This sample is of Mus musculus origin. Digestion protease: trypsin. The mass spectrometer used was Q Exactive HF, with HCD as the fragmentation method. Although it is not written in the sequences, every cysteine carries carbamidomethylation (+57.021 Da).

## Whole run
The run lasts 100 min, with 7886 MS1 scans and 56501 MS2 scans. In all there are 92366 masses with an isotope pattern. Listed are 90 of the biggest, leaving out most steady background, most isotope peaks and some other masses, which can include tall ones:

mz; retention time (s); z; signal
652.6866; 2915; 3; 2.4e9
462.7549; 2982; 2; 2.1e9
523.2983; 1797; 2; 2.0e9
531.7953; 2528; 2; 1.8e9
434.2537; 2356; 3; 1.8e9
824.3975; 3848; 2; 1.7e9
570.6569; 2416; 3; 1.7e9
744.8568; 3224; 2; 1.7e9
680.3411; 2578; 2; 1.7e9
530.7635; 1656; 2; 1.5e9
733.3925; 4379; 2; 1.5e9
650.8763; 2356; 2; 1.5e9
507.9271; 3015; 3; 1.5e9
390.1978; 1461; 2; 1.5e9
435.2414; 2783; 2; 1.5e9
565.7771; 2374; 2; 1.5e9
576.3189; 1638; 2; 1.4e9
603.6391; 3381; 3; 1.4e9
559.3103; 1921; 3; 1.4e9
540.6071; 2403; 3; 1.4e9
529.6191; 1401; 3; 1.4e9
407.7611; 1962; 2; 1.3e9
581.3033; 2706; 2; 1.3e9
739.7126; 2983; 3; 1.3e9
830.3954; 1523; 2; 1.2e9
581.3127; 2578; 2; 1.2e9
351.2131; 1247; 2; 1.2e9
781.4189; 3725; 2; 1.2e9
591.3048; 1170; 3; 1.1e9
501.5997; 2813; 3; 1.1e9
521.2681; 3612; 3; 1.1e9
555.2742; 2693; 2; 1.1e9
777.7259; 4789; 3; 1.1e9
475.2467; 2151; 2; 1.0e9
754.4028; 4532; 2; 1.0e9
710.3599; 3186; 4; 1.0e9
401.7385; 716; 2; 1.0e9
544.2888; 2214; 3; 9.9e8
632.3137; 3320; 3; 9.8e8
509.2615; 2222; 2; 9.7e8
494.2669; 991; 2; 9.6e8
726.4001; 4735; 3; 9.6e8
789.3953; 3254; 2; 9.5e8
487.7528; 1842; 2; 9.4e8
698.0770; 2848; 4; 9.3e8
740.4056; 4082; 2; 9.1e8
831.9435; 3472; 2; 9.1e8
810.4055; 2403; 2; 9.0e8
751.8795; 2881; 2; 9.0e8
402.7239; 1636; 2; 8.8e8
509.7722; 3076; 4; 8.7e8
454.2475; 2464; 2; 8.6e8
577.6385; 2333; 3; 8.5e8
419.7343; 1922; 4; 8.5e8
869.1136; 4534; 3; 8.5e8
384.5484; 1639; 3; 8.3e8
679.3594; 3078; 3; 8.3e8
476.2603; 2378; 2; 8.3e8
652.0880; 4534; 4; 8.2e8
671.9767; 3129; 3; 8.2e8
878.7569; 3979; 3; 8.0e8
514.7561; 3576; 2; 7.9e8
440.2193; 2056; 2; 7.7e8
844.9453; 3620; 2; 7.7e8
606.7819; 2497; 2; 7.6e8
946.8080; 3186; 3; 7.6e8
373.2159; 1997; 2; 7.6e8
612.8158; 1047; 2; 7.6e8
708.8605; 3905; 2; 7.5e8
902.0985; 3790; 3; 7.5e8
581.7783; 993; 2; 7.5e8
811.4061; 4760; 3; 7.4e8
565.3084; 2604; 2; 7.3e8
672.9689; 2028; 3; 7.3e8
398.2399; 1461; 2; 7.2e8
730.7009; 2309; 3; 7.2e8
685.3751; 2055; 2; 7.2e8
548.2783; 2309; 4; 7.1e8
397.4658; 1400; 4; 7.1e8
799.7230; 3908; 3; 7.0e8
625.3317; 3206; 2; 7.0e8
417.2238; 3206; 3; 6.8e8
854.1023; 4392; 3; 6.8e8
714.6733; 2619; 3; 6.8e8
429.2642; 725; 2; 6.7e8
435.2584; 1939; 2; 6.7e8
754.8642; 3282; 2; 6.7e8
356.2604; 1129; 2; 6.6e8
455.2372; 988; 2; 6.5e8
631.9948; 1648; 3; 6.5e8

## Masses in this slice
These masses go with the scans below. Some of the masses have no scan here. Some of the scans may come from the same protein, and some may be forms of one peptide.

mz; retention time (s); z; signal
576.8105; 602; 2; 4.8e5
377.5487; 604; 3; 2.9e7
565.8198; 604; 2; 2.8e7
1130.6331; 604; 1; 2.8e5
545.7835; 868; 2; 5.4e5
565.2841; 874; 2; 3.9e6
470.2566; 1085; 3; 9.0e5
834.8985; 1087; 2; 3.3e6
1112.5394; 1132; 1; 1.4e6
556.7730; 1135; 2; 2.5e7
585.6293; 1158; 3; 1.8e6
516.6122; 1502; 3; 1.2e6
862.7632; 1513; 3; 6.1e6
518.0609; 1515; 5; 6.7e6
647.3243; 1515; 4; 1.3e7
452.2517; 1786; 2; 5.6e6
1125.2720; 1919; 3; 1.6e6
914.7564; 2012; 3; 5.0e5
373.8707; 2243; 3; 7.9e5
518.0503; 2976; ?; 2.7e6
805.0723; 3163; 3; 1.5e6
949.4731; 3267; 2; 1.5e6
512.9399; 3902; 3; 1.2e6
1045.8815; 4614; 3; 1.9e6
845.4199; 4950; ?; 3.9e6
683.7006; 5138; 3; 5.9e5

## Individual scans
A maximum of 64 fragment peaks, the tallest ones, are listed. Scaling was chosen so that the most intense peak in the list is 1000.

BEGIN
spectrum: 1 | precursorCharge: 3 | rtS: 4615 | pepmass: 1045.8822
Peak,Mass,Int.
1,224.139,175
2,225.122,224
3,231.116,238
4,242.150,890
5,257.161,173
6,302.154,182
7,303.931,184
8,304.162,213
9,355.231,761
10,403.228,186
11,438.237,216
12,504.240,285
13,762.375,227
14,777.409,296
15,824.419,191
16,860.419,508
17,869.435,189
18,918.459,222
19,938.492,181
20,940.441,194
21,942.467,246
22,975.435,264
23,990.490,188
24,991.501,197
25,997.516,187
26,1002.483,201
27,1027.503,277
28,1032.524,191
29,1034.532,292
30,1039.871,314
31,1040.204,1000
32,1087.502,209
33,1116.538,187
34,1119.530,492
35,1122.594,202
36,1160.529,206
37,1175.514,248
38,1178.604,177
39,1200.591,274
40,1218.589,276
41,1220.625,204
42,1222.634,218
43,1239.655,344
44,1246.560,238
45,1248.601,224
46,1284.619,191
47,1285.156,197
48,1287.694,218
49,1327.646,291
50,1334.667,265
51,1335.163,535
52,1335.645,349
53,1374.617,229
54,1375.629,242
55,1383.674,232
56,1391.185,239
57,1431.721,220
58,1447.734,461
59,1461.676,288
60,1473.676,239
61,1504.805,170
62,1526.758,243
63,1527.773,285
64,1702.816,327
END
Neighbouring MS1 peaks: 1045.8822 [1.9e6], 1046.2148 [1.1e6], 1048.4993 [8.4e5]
Fragment annotation:
- 438.237: y_3 +YQK
- 940.441: y_7
- 1087.502: y_8 +F
- 1200.591: y_9 +L
- 1526.758: y_13
- 1248.601: y_21++
- 1334.667: y_23++ +TA
- 1391.185: y_24++ +L
- 1447.734: y_25++ +L
- 242.150: b_2 +QL
- 355.231: b_3 +L
- 1239.655: b_11
- 257.161: y_2-H2O
- 224.139: b_2-H2O
- 225.122: b_2-NH3
- 1222.634: b_11-NH3
- 1284.619: b_23-NH3++
- 1039.871: precursor-H2O+++
- 1040.204: precursor-NH3+++
- 1335.163: y_23++ 13C
- 1527.773: y_13 13C
Peptide: QLLLTADDRVNPCIGGVILFHETLYQK + a sodium ion in place of a proton (+21.982 Da) (site open) [uncertain]
Protein: Fructose-bisphosphate aldolase A (Aldoa, P05064), if the peptide is right

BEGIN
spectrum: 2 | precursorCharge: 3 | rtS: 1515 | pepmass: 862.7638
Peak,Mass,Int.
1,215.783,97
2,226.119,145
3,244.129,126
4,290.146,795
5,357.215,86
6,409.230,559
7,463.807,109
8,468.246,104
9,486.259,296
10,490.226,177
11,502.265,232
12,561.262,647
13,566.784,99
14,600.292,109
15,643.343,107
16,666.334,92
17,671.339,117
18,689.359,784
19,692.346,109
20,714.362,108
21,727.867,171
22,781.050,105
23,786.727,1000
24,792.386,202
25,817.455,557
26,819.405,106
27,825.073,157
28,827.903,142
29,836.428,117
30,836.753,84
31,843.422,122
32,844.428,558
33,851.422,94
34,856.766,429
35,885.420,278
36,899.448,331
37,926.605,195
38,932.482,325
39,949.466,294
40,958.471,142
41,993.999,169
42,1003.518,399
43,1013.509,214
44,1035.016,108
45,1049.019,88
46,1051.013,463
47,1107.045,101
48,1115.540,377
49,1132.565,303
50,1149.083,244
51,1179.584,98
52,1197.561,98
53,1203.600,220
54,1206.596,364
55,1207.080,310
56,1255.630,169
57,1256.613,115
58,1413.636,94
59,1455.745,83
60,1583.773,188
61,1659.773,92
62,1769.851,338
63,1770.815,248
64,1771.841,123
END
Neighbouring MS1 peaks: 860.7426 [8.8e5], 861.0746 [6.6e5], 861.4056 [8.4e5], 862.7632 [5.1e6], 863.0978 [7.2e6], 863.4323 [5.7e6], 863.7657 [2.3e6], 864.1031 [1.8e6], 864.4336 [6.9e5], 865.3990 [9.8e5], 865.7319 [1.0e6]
Fragment annotation:
- 819.405: y_7
- 932.482: y_8 +I
- 1003.518: y_9 +A
- 502.265: y_9++
- 1132.565: y_10 +E
- 566.784: y_10++
- 1206.596: y_22++
- 561.262: b_11++
- 727.867: b_14++ +AVY
- 1583.773: b_15 +E
- 792.386: b_15++
- 827.903: b_16++ +A
- 1115.540: y_10-NH3
- 689.359: y_12-NH3++
- 885.420: b_9-H2O
- 856.766: precursor-H2O+++
- 290.146: internal-FAA
Peptide: SSSNWVGKGFAAVYEAICGGEIRK [probable]
Protein: Tolloid-like protein 1 (Tll1, Q62381)

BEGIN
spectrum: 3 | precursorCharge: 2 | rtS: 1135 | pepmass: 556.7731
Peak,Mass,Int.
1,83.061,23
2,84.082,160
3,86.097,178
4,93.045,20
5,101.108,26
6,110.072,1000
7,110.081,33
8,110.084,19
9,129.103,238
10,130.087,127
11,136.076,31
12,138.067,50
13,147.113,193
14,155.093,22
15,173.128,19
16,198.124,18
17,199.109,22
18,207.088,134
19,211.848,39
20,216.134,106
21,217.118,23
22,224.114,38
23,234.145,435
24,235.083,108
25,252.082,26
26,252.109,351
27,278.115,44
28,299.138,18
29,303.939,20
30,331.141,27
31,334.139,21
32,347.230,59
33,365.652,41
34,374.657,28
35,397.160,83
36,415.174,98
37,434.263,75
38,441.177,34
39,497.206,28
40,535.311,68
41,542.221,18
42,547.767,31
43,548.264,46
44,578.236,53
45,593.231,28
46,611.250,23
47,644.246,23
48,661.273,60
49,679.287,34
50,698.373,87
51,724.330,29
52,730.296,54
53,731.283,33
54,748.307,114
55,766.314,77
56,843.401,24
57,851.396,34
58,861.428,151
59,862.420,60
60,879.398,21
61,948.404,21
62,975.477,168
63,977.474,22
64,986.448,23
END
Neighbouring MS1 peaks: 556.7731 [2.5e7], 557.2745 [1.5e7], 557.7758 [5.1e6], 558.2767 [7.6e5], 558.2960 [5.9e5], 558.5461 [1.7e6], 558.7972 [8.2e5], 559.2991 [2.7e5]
Fragment annotation:
- 147.113: y_1 +K
- 234.145: y_2 +S
- 347.230: y_3 +I
- 434.263: y_4 +S
- 535.311: y_5 +T
- 698.373: y_6 +Y
- 861.428: y_7 +Y
- 975.477: y_8 +N
- 252.109: b_2 +HN
- 415.174: b_3 +Y
- 578.236: b_4 +Y
- 679.287: b_5 +T
- 766.314: b_6 +S
- 879.398: b_7 +I
- 129.103: y_1-H2O
- 130.087: y_1-NH3
- 216.134: y_2-H2O
- 217.118: y_2-NH3
- 235.083: b_2-NH3
- 397.160: b_3-H2O
- 661.273: b_5-H2O
- 331.141: b_5-H2O++
- 748.307: b_6-H2O
- 374.657: b_6-H2O++
- 224.114: a_2
- 547.767: precursor-H2O++
- 548.264: precursor-NH3++
- 278.115: internal-NY
- 441.177: internal-NYY
- 84.082: immonium K-NH3
- 86.097: immonium L/I
- 101.108: immonium K
- 110.072: immonium H
- 136.076: immonium Y
Peptide: HNYYTSISK [secure]
Protein: Phosphoglycerate mutase 2 (Pgam2, O70250)

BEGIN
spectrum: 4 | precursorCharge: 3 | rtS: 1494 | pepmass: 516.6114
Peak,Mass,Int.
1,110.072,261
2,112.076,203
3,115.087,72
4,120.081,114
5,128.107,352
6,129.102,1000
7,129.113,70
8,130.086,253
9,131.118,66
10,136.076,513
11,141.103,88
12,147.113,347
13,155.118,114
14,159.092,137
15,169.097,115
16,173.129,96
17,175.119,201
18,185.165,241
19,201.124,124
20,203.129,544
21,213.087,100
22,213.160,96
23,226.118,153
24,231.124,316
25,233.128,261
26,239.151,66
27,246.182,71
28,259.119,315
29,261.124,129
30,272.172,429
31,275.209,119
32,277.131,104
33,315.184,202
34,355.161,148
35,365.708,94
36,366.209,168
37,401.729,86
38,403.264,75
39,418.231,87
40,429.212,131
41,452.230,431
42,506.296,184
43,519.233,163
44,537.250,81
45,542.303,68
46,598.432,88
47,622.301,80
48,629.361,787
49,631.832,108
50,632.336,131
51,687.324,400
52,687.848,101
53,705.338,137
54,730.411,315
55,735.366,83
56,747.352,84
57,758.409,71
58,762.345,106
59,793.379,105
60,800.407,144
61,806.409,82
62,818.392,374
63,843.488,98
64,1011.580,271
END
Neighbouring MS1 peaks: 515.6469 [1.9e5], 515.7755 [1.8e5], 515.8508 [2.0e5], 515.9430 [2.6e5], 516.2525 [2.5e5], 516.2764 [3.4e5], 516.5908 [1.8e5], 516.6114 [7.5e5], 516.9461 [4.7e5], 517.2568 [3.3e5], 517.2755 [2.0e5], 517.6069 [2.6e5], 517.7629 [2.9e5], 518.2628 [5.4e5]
Fragment annotation:
- 147.113: y_1 +K
- 275.209: y_2 +K
- 403.264: y_3 +Q
- 629.361: y_5 +PE
- 315.184: y_5++
- 730.411: y_6 +T
- 365.708: y_6++
- 843.488: y_7 +L
- 1011.580: y_9 +PA
- 506.296: y_9++
- 277.131: b_2 +(ac)-PH
- 537.250: b_4 +PY
- 705.338: b_6 +PA
- 129.102: y_1-H2O
- 130.086: y_1-NH3
- 259.119: b_2-H2O
- 519.233: b_4-H2O
- 687.324: b_6-H2O
- 800.407: b_7-H2O
- 112.076: a_1
- 141.103: internal-PA-CO
- 169.097: internal-PA
- 233.128: internal-PY-CO
- 261.124: internal-PY
- 355.161: internal-PEQ
- 429.212: internal-PYPA
- 110.072: immonium H
- 136.076: immonium Y
Peptide: (ac)-PHPYPALTPEQKK [secure]
Protein: Fructose-bisphosphate aldolase A (Aldoa, P05064)

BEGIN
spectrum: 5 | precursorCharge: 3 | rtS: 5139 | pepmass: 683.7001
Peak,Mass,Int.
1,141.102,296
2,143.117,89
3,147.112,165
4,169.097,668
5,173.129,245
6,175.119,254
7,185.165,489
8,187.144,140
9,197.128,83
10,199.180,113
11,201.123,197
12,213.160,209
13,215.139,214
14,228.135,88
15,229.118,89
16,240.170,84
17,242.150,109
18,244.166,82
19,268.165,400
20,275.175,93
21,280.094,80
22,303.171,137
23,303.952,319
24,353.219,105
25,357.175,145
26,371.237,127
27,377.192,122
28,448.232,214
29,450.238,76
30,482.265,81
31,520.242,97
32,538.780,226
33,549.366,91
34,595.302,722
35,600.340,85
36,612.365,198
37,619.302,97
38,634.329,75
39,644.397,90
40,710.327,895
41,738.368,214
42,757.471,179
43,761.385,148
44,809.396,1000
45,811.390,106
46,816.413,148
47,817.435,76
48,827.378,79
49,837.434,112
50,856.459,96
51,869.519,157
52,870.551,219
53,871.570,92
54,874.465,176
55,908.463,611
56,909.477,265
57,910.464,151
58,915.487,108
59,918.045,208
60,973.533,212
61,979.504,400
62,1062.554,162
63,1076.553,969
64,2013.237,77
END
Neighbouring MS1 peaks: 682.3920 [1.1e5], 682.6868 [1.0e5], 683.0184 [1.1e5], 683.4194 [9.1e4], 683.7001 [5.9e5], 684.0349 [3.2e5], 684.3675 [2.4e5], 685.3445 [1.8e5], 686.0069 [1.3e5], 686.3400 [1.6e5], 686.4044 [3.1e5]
Fragment annotation:
- 175.119: y_1 +R
- 377.192: y_3 +AM
- 448.232: y_4 +A
- 595.302: y_5 +F
- 710.327: y_6 +D
- 809.396: y_7 +V
- 908.463: y_8 +V
- 979.504: y_9 +A
- 1076.553: y_10 +P
- 538.780: y_10++
- 213.160: b_2 +VI
- 874.465: b_8
- 973.533: b_9 +V
- 856.459: b_8-H2O
- 185.165: a_2
- 141.102: internal-PA-CO
- 169.097: internal-PA
- 197.128: internal-VP
- 242.150: internal-LQ
- 268.165: internal-VPA
- 357.175: internal-LQD
Peptide: VILQDFTGVPAVVDFAAMR [secure]
Protein: Cytoplasmic aconitate hydratase (Aco1, P28271)

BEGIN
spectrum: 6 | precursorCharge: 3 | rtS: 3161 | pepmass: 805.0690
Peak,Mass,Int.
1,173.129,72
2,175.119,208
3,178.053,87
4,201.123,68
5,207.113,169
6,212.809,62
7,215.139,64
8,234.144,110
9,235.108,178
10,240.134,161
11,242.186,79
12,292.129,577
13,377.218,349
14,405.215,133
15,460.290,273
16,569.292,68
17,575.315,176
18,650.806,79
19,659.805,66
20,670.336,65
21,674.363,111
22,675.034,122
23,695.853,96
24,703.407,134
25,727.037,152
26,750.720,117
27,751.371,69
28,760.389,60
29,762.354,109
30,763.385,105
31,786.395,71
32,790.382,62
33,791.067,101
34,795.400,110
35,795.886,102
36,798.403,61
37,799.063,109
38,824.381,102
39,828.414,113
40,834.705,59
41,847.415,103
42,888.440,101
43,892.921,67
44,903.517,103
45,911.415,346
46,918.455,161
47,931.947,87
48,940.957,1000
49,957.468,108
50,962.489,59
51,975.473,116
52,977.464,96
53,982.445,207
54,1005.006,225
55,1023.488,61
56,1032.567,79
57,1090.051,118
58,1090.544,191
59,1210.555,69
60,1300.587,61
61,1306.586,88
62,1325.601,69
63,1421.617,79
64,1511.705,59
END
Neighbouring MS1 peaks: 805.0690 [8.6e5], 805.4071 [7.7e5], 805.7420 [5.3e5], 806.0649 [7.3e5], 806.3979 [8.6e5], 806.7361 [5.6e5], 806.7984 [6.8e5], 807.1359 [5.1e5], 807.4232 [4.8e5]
Fragment annotation:
- 175.119: y_1 +R
- 460.290: y_4 +TIA
- 575.315: y_5 +D
- 703.407: y_6 +K
- 903.517: y_8 +SL
- 1032.567: y_9 +E
- 695.853: y_12++ +PTC
- 940.957: y_16++
- 1005.006: y_17++ +K
- 1090.051: y_19++ +GL
- 727.037: y_19+++
- 750.720: y_20+++ +A
- 235.108: b_2 +YA
- 292.129: b_3 +G
- 405.215: b_4 +L
- 977.464: b_17++
- 931.947: y_16-H2O++
- 763.385: b_7-H2O
- 207.113: a_2
- 377.218: a_4
- 799.063: precursor-H2O+++
- 173.129: internal-SL-CO
- 201.123: internal-SL
- 215.139: internal-TI
- 242.186: internal-LK
- 1090.544: y_19++ 13C
Peptide: YAGLKPEELPTCESLKDTIAR with a sodium ion in place of a proton (+21.982 Da) (unlocalised) [probable]
Protein: Phosphoglycerate mutase 2 (Pgam2, O70250)

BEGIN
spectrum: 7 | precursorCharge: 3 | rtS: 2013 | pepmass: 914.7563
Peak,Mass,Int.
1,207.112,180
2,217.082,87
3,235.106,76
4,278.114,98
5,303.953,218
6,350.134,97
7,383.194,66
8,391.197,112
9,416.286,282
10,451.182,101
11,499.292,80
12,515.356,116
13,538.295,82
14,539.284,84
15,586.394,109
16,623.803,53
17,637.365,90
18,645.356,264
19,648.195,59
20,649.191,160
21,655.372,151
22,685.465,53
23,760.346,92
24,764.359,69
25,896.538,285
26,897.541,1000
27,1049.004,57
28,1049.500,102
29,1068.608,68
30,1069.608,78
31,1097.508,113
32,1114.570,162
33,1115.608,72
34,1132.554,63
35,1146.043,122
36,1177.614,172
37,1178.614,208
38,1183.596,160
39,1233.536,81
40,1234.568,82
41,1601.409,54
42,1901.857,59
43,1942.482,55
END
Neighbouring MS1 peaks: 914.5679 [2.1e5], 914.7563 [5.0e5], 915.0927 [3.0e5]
Fragment annotation:
- 1132.554: y_9
- 623.803: y_10++ +N
- 1049.004: y_17++
- 1097.508: y_18++ +P
- 1146.043: y_19++ +P
- 235.106: b_2 +SF
- 350.134: b_3 +D
- 451.182: b_4 +T
- 207.112: a_2
- 1049.500: y_17++ 13C
Peptide: SFDTPPPPM(ox)DEKHNYYTSISKDR isolated at M+1 [probable]
Protein: Phosphoglycerate mutase 2 (Pgam2, O70250)

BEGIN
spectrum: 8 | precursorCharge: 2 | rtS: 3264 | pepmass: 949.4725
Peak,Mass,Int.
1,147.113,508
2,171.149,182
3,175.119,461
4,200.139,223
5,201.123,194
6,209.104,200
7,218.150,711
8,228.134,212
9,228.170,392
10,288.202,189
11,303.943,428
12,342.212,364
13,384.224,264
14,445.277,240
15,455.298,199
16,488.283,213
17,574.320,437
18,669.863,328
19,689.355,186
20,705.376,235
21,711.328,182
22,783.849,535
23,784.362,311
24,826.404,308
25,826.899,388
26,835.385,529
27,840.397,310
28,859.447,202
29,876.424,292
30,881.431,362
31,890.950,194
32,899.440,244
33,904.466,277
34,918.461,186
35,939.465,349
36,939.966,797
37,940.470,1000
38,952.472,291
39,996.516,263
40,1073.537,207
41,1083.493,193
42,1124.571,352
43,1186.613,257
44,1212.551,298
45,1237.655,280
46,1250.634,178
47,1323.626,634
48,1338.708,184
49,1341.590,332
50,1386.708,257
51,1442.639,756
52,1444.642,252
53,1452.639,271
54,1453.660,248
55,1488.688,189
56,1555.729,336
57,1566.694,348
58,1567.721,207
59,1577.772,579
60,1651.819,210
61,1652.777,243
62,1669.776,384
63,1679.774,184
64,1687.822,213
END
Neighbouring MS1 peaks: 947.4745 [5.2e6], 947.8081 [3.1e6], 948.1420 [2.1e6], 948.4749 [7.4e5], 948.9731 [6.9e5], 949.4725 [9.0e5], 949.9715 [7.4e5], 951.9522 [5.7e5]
Fragment annotation:
- 147.113: y_1 +K
- 218.150: y_2 +A
- 228.170: b_2 +VK
- 342.212: b_3 +N
- 455.298: b_4 +L
- 1073.537: b_10
- 1186.613: b_11 +L
- 1567.721: b_14 +D(al)EI
- 784.362: b_14++
- 876.424: b_16++ +IA
- 200.139: y_2-H2O
- 201.123: y_2-NH3
- 1652.777: y_15-H2O
- 826.899: y_15-H2O++
- 890.950: y_16-H2O++
- 940.470: precursor-H2O++
Peptide: VKNLTEEMAGLDEIIAK, carrying an aluminium ion in place of three protons (+23.958 Da) at an undetermined site [probable]
Protein: Myosin-6 (Myh6, Q02566)

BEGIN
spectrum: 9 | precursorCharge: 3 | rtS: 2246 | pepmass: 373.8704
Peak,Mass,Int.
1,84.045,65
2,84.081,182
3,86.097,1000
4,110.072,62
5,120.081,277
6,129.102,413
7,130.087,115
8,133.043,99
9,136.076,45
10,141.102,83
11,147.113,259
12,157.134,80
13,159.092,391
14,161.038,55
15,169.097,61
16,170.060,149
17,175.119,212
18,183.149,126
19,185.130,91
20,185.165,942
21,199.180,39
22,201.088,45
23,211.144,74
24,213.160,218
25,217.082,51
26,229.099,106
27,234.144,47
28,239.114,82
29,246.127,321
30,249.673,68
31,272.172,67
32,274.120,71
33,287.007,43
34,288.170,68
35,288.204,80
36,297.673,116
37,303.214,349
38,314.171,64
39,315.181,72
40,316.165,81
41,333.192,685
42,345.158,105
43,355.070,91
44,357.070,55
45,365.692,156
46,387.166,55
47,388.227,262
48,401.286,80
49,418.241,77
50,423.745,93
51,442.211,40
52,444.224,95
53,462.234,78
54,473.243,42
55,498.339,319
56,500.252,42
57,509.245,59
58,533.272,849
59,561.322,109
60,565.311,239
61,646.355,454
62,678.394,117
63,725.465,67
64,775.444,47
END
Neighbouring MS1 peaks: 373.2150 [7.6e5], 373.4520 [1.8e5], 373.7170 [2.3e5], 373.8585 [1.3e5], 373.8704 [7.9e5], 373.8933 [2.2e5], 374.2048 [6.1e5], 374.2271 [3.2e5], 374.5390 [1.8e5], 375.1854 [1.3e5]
Fragment annotation:
- 175.119: y_1 +R
- 303.214: y_2 +K
- 418.241: y_3 +D
- 565.311: y_4 +F
- 678.394: y_5 +I
- 775.444: y_6 +P
- 388.227: y_6++
- 423.745: y_7++ +A
- 274.120: b_2 +CI
- 345.158: b_3 +A
- 442.211: b_4 +P
- 473.243: b_8++
- 133.043: a_1
- 246.127: a_2
- 84.081: immonium K-NH3
- 86.097: immonium L/I
- 120.081: immonium F
Peptide: CIAPIFDKR [secure]
Protein: Myopalladin (Mypn, Q5DTJ9)

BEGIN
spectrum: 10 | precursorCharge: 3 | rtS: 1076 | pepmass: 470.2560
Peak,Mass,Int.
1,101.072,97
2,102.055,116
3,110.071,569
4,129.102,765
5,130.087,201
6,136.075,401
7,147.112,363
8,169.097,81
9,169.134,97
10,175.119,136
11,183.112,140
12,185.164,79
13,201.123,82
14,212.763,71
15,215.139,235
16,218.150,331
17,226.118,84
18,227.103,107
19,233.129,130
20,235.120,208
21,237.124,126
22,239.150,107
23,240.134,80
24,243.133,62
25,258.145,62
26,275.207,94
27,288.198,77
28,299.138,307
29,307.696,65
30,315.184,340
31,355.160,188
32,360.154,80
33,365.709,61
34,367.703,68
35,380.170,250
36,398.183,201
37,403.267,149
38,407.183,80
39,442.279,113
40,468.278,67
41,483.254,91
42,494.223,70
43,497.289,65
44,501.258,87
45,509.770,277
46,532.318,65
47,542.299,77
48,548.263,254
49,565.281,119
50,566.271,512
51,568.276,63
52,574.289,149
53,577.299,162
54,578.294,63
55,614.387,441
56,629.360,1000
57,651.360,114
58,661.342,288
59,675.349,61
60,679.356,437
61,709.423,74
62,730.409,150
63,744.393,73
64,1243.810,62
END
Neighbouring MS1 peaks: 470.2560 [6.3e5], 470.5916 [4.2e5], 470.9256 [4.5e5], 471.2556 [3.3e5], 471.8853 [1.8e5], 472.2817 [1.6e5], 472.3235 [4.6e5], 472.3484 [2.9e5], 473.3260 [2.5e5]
Compared with scan 4, this peptide measures about 139.07 Da lighter. Recurring here: that scan's y_1, y_2, y_3, y_5, y_5++, y_6 and y_6++. Moved by the same mass: scan 4's b_4 to 398.183 (b_3 here), b_6 to 566.271 (b_5 here).
Fragment annotation:
- 147.112: y_1 +K
- 275.207: y_2 +K
- 403.267: y_3 +Q
- 629.360: y_5 +PE
- 315.184: y_5++
- 730.409: y_6 +T
- 365.709: y_6++
- 235.120: b_2 +HP
- 398.183: b_3 +Y
- 566.271: b_5 +PA
- 679.356: b_6 +L
- 129.102: y_1-H2O
- 130.087: y_1-NH3
- 258.145: y_4-NH3++
- 497.289: y_9-H2O++
- 380.170: b_3-H2O
- 548.263: b_5-H2O
- 661.342: b_6-H2O
- 651.360: a_6
- 169.097: internal-PA
- 215.139: internal-LT
- 227.103: internal-PE
- 355.160: internal-PEQ
- 483.254: internal-PEQK
- 542.299: internal-PYPAL
- 101.072: immonium Q
- 102.055: immonium E
- 110.071: immonium H
- 136.075: immonium Y
Peptide: HPYPALTPEQKK [secure]
Protein: Fructose-bisphosphate aldolase A (Aldoa, P05064)

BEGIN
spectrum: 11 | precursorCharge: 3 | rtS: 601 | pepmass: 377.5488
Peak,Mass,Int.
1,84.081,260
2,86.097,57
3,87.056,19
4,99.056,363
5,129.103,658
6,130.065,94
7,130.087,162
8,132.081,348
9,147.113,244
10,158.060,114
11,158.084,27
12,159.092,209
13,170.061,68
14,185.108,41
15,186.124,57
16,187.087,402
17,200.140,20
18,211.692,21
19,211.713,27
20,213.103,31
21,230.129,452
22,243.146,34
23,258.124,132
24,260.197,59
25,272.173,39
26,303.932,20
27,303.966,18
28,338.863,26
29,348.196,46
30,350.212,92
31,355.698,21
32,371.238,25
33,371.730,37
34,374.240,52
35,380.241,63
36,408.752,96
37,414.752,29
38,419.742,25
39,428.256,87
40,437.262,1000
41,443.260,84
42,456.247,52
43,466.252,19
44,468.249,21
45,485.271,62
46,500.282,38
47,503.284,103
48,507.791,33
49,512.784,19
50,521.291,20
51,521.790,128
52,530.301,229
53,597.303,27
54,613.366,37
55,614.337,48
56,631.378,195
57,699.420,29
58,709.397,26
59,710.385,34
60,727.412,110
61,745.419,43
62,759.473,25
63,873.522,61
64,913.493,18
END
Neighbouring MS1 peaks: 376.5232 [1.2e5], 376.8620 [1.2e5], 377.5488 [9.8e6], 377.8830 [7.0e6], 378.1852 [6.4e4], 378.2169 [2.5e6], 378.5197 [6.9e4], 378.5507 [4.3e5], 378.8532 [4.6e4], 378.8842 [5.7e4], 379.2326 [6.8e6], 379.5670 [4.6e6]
Fragment annotation:
- 147.113: y_1 +K
- 260.197: y_2 +L
- 374.240: y_3 +N
- 503.284: y_4 +E
- 631.378: y_5 +K
- 759.473: y_6 +K
- 380.241: y_6++
- 408.752: y_7++ +G
- 873.522: y_8 +G
- 437.262: y_8++
- 530.301: y_9++ +W
- 258.124: b_2 +AW
- 129.103: y_1-H2O
- 130.087: y_1-NH3
- 485.271: y_4-H2O
- 613.366: y_5-H2O
- 371.238: y_6-H2O++
- 371.730: y_6-NH3++
- 428.256: y_8-H2O++
- 521.291: y_9-H2O++
- 521.790: y_9-NH3++
- 230.129: a_2
- 186.124: internal-GK
- 243.146: internal-GGK
- 443.260: internal-GKKE
- 500.282: internal-KKEN
- 84.081: immonium K-NH3
- 86.097: immonium L/I
- 87.056: immonium N
- 159.092: immonium W
Peptide: AWGGKKENLK [secure]
Protein: Fructose-bisphosphate aldolase A (Aldoa, P05064)

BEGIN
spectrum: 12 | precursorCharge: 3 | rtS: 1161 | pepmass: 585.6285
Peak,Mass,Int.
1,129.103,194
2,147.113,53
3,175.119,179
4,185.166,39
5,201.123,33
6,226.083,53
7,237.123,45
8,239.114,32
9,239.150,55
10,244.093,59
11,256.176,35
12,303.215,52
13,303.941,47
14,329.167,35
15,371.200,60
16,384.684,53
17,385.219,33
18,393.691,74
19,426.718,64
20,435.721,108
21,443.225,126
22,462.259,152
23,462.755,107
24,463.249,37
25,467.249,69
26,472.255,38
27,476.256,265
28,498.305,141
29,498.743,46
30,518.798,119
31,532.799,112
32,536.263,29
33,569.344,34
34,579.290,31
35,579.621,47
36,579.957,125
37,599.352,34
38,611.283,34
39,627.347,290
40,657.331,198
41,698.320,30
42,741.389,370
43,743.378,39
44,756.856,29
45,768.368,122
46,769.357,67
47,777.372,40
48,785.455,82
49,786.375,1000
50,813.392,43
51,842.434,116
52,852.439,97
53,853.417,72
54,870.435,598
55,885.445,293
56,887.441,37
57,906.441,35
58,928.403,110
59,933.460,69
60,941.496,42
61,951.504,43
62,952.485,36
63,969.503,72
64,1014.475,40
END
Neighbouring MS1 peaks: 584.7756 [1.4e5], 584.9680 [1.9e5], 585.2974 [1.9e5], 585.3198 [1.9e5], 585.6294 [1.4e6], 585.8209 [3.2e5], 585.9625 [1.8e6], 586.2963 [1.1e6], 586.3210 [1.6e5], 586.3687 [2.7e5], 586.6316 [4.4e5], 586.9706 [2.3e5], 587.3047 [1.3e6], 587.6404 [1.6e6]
Fragment annotation:
- 147.113: y_1 +K
- 741.389: y_6
- 371.200: y_6++
- 870.435: y_7 +E
- 435.721: y_7++
- 239.114: b_2 +HT
- 885.445: b_7
- 443.225: b_7++
- 1014.475: b_8 +E
- 129.103: y_1-H2O
- 853.417: y_7-NH3
- 426.718: y_7-H2O++
- 498.743: b_8-H2O++
- 579.621: precursor-H2O+++
- 579.957: precursor-NH3+++
Peptide: HTYQLELESLHQEK [probable]
Protein: Isoform 5 of Dystonin (Dst, Q91ZU6-5)

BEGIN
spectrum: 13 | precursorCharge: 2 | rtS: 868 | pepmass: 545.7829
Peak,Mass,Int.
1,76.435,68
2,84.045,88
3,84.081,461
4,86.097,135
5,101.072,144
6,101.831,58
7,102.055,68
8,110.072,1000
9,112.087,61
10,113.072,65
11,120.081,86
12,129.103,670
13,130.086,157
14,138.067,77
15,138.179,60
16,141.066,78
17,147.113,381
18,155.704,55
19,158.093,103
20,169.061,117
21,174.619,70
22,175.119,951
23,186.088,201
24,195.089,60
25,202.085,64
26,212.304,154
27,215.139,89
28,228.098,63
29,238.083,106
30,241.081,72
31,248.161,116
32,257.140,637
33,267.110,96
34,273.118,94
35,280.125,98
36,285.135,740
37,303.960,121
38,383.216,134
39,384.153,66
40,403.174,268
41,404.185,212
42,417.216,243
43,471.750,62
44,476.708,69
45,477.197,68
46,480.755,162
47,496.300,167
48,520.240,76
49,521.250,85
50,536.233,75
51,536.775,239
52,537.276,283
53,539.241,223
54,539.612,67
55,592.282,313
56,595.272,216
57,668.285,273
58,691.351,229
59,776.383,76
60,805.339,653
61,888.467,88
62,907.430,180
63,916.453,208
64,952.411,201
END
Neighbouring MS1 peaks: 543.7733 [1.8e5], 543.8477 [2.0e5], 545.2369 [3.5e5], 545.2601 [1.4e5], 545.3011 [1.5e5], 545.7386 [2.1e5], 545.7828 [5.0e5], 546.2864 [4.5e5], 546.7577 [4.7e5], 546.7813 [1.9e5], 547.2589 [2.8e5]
Fragment annotation:
- 175.119: y_1 +R
- 383.216: y_3 +AH
- 496.300: y_4 +I
- 280.125: b_2 +KE(na)
- 595.272: b_5 +LSD
- 916.453: b_8 +IAH
- 158.093: y_1-NH3
- 536.775: precursor-H2O++
- 537.276: precursor-NH3++
- 84.081: immonium K-NH3
- 86.097: immonium L/I
- 110.072: immonium H
- 112.087: immonium R-NH3
Peptide: KELSDIAHR, carrying a sodium ion in place of a proton (+21.982 Da) at an undetermined site [probable]
Protein: Fructose-bisphosphate aldolase A (Aldoa, P05064)

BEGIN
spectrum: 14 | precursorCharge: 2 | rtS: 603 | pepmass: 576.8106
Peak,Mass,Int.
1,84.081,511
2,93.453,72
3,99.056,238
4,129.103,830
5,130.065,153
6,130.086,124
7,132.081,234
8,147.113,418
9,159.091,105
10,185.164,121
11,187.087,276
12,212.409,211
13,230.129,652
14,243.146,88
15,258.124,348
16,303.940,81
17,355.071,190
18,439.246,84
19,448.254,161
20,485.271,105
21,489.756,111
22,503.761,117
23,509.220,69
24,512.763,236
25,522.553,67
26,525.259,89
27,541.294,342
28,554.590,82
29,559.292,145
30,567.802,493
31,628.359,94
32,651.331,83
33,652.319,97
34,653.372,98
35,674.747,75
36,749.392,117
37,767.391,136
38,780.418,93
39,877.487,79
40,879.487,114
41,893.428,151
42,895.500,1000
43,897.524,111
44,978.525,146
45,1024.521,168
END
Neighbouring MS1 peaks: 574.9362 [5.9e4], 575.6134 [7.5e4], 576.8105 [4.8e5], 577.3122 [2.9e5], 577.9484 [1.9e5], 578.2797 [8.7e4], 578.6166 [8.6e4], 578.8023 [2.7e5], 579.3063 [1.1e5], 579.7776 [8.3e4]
Relative to scan 11, this peptide measures about 21.98 Da heavier. The peaks in common include scan 11's b_2 and y_1. Moved by the same mass, divided by the ion's charge: that scan's y_8 to 895.500, y_8++ to 448.254, y_9++ to 541.294.
Fragment annotation:
- 147.113: y_1 +K
- 895.500: y_8
- 448.254: y_8++
- 541.294: y_9++ +W
- 258.124: b_2 +AW
- 628.359: b_6
- 893.428: b_8 +E(na)N
- 503.761: b_9++ +L
- 129.103: y_1-H2O
- 130.086: y_1-NH3
- 877.487: y_8-H2O
- 439.246: y_8-H2O++
- 230.129: a_2
- 567.802: precursor-H2O++
- 243.146: internal-GGK
- 84.081: immonium K-NH3
- 159.091: immonium W
Peptide: AWGGKKENLK + a sodium ion in place of a proton (+21.982 Da) (site open) [probable]
Protein: Fructose-bisphosphate aldolase A (Aldoa, P05064)

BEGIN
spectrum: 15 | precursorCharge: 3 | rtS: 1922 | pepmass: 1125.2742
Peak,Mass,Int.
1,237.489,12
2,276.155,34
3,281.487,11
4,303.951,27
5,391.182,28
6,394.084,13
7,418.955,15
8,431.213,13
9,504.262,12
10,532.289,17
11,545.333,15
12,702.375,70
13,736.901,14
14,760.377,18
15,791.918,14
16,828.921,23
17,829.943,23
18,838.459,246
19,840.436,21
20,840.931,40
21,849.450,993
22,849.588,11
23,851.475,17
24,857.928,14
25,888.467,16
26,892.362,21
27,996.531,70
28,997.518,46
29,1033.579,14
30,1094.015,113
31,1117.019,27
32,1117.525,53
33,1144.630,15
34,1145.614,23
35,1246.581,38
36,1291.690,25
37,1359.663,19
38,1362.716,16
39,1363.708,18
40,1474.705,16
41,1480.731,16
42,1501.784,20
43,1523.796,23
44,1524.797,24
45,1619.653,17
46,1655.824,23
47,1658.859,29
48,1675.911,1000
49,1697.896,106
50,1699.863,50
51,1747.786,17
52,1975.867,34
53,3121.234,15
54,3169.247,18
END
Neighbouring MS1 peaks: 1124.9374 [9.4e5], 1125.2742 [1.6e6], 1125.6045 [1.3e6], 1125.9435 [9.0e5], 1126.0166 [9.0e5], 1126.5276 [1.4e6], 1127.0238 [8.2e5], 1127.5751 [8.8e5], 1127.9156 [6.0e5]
Fragment annotation: -
Peptide: no peptide assigned

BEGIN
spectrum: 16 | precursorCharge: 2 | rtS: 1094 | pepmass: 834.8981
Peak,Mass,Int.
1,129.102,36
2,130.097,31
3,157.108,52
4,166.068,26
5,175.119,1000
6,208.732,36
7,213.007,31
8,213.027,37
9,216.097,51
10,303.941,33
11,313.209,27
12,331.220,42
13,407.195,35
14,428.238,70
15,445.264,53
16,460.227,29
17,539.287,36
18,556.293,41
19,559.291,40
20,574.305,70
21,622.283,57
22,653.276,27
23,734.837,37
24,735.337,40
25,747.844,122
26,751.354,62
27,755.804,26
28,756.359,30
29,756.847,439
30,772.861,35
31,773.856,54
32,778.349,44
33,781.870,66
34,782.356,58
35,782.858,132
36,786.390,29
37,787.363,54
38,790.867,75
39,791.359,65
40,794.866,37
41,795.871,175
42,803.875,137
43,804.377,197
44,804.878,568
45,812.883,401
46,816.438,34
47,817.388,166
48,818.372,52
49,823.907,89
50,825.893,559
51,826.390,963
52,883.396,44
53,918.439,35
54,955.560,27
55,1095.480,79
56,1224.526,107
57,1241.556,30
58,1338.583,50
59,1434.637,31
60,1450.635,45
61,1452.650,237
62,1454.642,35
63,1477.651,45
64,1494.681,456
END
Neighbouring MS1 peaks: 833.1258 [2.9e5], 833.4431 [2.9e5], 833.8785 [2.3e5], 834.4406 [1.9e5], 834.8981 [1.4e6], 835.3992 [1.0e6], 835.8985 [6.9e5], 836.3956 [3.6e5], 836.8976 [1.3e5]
Fragment annotation:
- 175.119: y_1 +R
- 331.220: y_2 +R
- 445.264: y_3 +N
- 574.305: y_4 +E
- 918.439: y_7 +NTE
- 778.349: y_13++
- 751.354: b_7
- 1095.480: b_10 +NTE
- 1224.526: b_11 +E
- 1338.583: b_12 +N
- 1494.681: b_13 +R
- 747.844: b_13++
- 157.108: y_1-H2O
- 313.209: y_2-H2O
- 428.238: y_3-NH3
- 556.293: y_4-H2O
- 786.390: y_6-H2O
- 787.363: y_6-NH3
- 1477.651: b_13-NH3
- 825.893: precursor-H2O++
- 826.390: precursor-NH3++
- 216.097: internal-QS
Peptide: LQSIGTENTEENRR + a sodium ion in place of a proton (+21.982 Da) (site open) [uncertain]
Protein: Fructose-bisphosphate aldolase A (Aldoa, P05064), if the peptide is right

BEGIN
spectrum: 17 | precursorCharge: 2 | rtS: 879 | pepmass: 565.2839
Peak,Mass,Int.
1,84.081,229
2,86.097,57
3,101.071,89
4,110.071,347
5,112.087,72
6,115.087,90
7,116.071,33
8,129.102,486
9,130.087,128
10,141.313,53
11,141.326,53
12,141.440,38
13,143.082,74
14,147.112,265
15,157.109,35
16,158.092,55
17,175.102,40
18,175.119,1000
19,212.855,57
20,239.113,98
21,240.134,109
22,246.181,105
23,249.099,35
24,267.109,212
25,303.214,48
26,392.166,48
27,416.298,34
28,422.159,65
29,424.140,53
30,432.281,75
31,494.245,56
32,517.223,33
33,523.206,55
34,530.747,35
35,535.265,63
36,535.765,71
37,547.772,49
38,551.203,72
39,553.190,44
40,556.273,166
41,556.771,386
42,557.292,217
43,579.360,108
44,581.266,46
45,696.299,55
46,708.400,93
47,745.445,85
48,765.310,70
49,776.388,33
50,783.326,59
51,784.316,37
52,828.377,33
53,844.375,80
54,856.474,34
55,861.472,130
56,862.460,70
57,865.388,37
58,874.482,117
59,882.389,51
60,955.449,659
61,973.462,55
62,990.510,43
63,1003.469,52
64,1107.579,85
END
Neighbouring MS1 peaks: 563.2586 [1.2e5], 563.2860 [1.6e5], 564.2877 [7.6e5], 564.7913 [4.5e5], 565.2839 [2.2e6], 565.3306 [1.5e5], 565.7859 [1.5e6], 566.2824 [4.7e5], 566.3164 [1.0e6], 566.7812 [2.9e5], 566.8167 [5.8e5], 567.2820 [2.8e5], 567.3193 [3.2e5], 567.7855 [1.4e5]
Fragment annotation:
- 175.119: y_1 +R
- 303.214: y_2 +K
- 416.298: y_3 +I
- 579.360: y_4 +Y
- 708.400: y_5 +E
- 494.245: y_7++ +QE(na)
- 143.082: b_2 +AA
- 422.159: b_4 +QE(na)
- 551.203: b_5 +E
- 955.449: b_8 +YIK
- 157.109: y_1-H2O
- 158.092: y_1-NH3
- 115.087: a_2
- 556.273: precursor-H2O++
- 556.771: precursor-NH3++
- 84.081: immonium K-NH3
- 86.097: immonium L/I
- 101.071: immonium Q
- 112.087: immonium R-NH3
Peptide: AAQEEYIKR with a sodium ion in place of a proton (+21.982 Da) (unlocalised) [probable]
Protein: Fructose-bisphosphate aldolase A (Aldoa, P05064)

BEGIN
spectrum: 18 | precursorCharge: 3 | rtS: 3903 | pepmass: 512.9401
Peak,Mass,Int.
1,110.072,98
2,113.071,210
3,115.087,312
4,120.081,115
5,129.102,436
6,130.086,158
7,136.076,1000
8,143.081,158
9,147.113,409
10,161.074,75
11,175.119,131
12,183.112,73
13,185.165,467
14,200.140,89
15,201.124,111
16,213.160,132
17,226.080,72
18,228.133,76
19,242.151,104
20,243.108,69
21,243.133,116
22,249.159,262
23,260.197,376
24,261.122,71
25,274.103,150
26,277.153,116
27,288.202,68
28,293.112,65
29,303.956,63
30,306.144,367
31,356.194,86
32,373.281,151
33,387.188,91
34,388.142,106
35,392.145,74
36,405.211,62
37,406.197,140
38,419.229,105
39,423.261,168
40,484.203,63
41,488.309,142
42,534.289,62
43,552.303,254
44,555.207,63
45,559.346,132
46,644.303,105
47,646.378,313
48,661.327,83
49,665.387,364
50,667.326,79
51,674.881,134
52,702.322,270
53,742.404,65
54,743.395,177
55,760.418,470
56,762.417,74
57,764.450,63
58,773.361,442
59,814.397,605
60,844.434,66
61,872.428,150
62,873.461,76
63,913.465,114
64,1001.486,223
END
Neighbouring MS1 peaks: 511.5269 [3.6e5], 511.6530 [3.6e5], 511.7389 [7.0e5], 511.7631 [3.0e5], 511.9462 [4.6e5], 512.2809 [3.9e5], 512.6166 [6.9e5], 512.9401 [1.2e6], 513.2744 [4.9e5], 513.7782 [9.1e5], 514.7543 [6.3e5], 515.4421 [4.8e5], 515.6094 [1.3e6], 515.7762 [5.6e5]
Fragment annotation:
- 147.113: y_1 +K
- 260.197: y_2 +L
- 423.261: y_3 +Y
- 552.303: y_4 +E
- 665.387: y_5 +L
- 764.450: y_6 +V
- 674.881: y_11++
- 702.322: b_6
- 773.361: b_7 +A
- 387.188: b_7++
- 872.428: b_8 +V
- 129.102: y_1-H2O
- 130.086: y_1-NH3
- 534.289: y_4-H2O
- 161.074: a_2
- 844.434: a_8
- 406.197: internal-LEY
- 136.076: immonium Y
Peptide: GMLREDAVLEYLK [secure]
Protein: Moesin (Msn, P26041)
Probable co-eluting peptide: AAYLQNLNSADLLK/3 at m/z 511.95, with b_2 143.081, b_3 306.144, y_3 373.281, b_4 419.229, y_4 488.309, y_5 559.346, y_6 646.378, b_6 661.327, y_7 760.418

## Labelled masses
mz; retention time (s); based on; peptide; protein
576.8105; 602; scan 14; AWGGKKENLK and a sodium ion in place of a proton (+21.982 Da), position not fixed by the fragments; Aldoa
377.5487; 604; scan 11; AWGGKKENLK; Aldoa
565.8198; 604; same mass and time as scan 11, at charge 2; AWGGKKENLK; Aldoa
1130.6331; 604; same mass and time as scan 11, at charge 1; AWGGKKENLK; Aldoa
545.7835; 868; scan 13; KELSDIAHR and a sodium ion in place of a proton (+21.982 Da), position not fixed by the fragments; Aldoa
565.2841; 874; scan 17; AAQEEYIKR and a sodium ion in place of a proton (+21.982 Da), position not fixed by the fragments; Aldoa
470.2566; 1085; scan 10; HPYPALTPEQKK; Aldoa
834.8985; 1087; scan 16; LQSIGTENTEENRR with a sodium ion in place of a proton (+21.982 Da); the site is not settled (only a guess); Aldoa, if the peptide is right
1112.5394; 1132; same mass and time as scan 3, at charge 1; HNYYTSISK; Pgam2
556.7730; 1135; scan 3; HNYYTSISK; Pgam2
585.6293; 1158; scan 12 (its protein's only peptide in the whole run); HTYQLELESLHQEK; Dst (rests on one peptide)
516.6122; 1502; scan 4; (ac)-PHPYPALTPEQKK; Aldoa
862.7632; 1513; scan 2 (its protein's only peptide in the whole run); SSSNWVGKGFAAVYEAICGGEIRK; Tll1 (rests on one peptide)
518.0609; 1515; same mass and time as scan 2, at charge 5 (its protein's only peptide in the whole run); SSSNWVGKGFAAVYEAICGGEIRK; Tll1 (rests on one peptide)
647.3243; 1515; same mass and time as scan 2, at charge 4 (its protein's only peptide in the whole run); SSSNWVGKGFAAVYEAICGGEIRK; Tll1 (rests on one peptide)
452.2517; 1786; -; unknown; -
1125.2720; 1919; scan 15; unknown; -
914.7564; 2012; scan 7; SFDTPPPPM(ox)DEKHNYYTSISKDR isolated at M+1; Pgam2
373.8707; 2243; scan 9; CIAPIFDKR; Mypn
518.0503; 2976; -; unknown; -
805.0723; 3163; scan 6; YAGLKPEELPTCESLKDTIAR plus a sodium ion in place of a proton (+21.982 Da), site not determined; Pgam2
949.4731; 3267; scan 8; VKNLTEEMAGLDEIIAK and an aluminium ion in place of three protons (+23.958 Da), position not fixed by the fragments; Myh6
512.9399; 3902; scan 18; GMLREDAVLEYLK; Msn
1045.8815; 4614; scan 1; QLLLTADDRVNPCIGGVILFHETLYQK plus a sodium ion in place of a proton (+21.982 Da), site not determined (only a guess); Aldoa, if the peptide is right
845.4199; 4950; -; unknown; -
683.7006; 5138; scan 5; VILQDFTGVPAVVDFAAMR; Aco1

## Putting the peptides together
- Scans 3, 6 and 7: 3 peptides of Phosphoglycerate mutase 2 (Pgam2, O70250). These scans cover residues 118-140 and 142-162 of its 253 residues.
- Scans 4, 10, 11, 13, 14 and 17: 5 peptides of Fructose-bisphosphate aldolase A (Aldoa, P05064). These scans cover residues 2-22 and 313-331 of its 364 residues. Scans 1 and 16 may belong here too.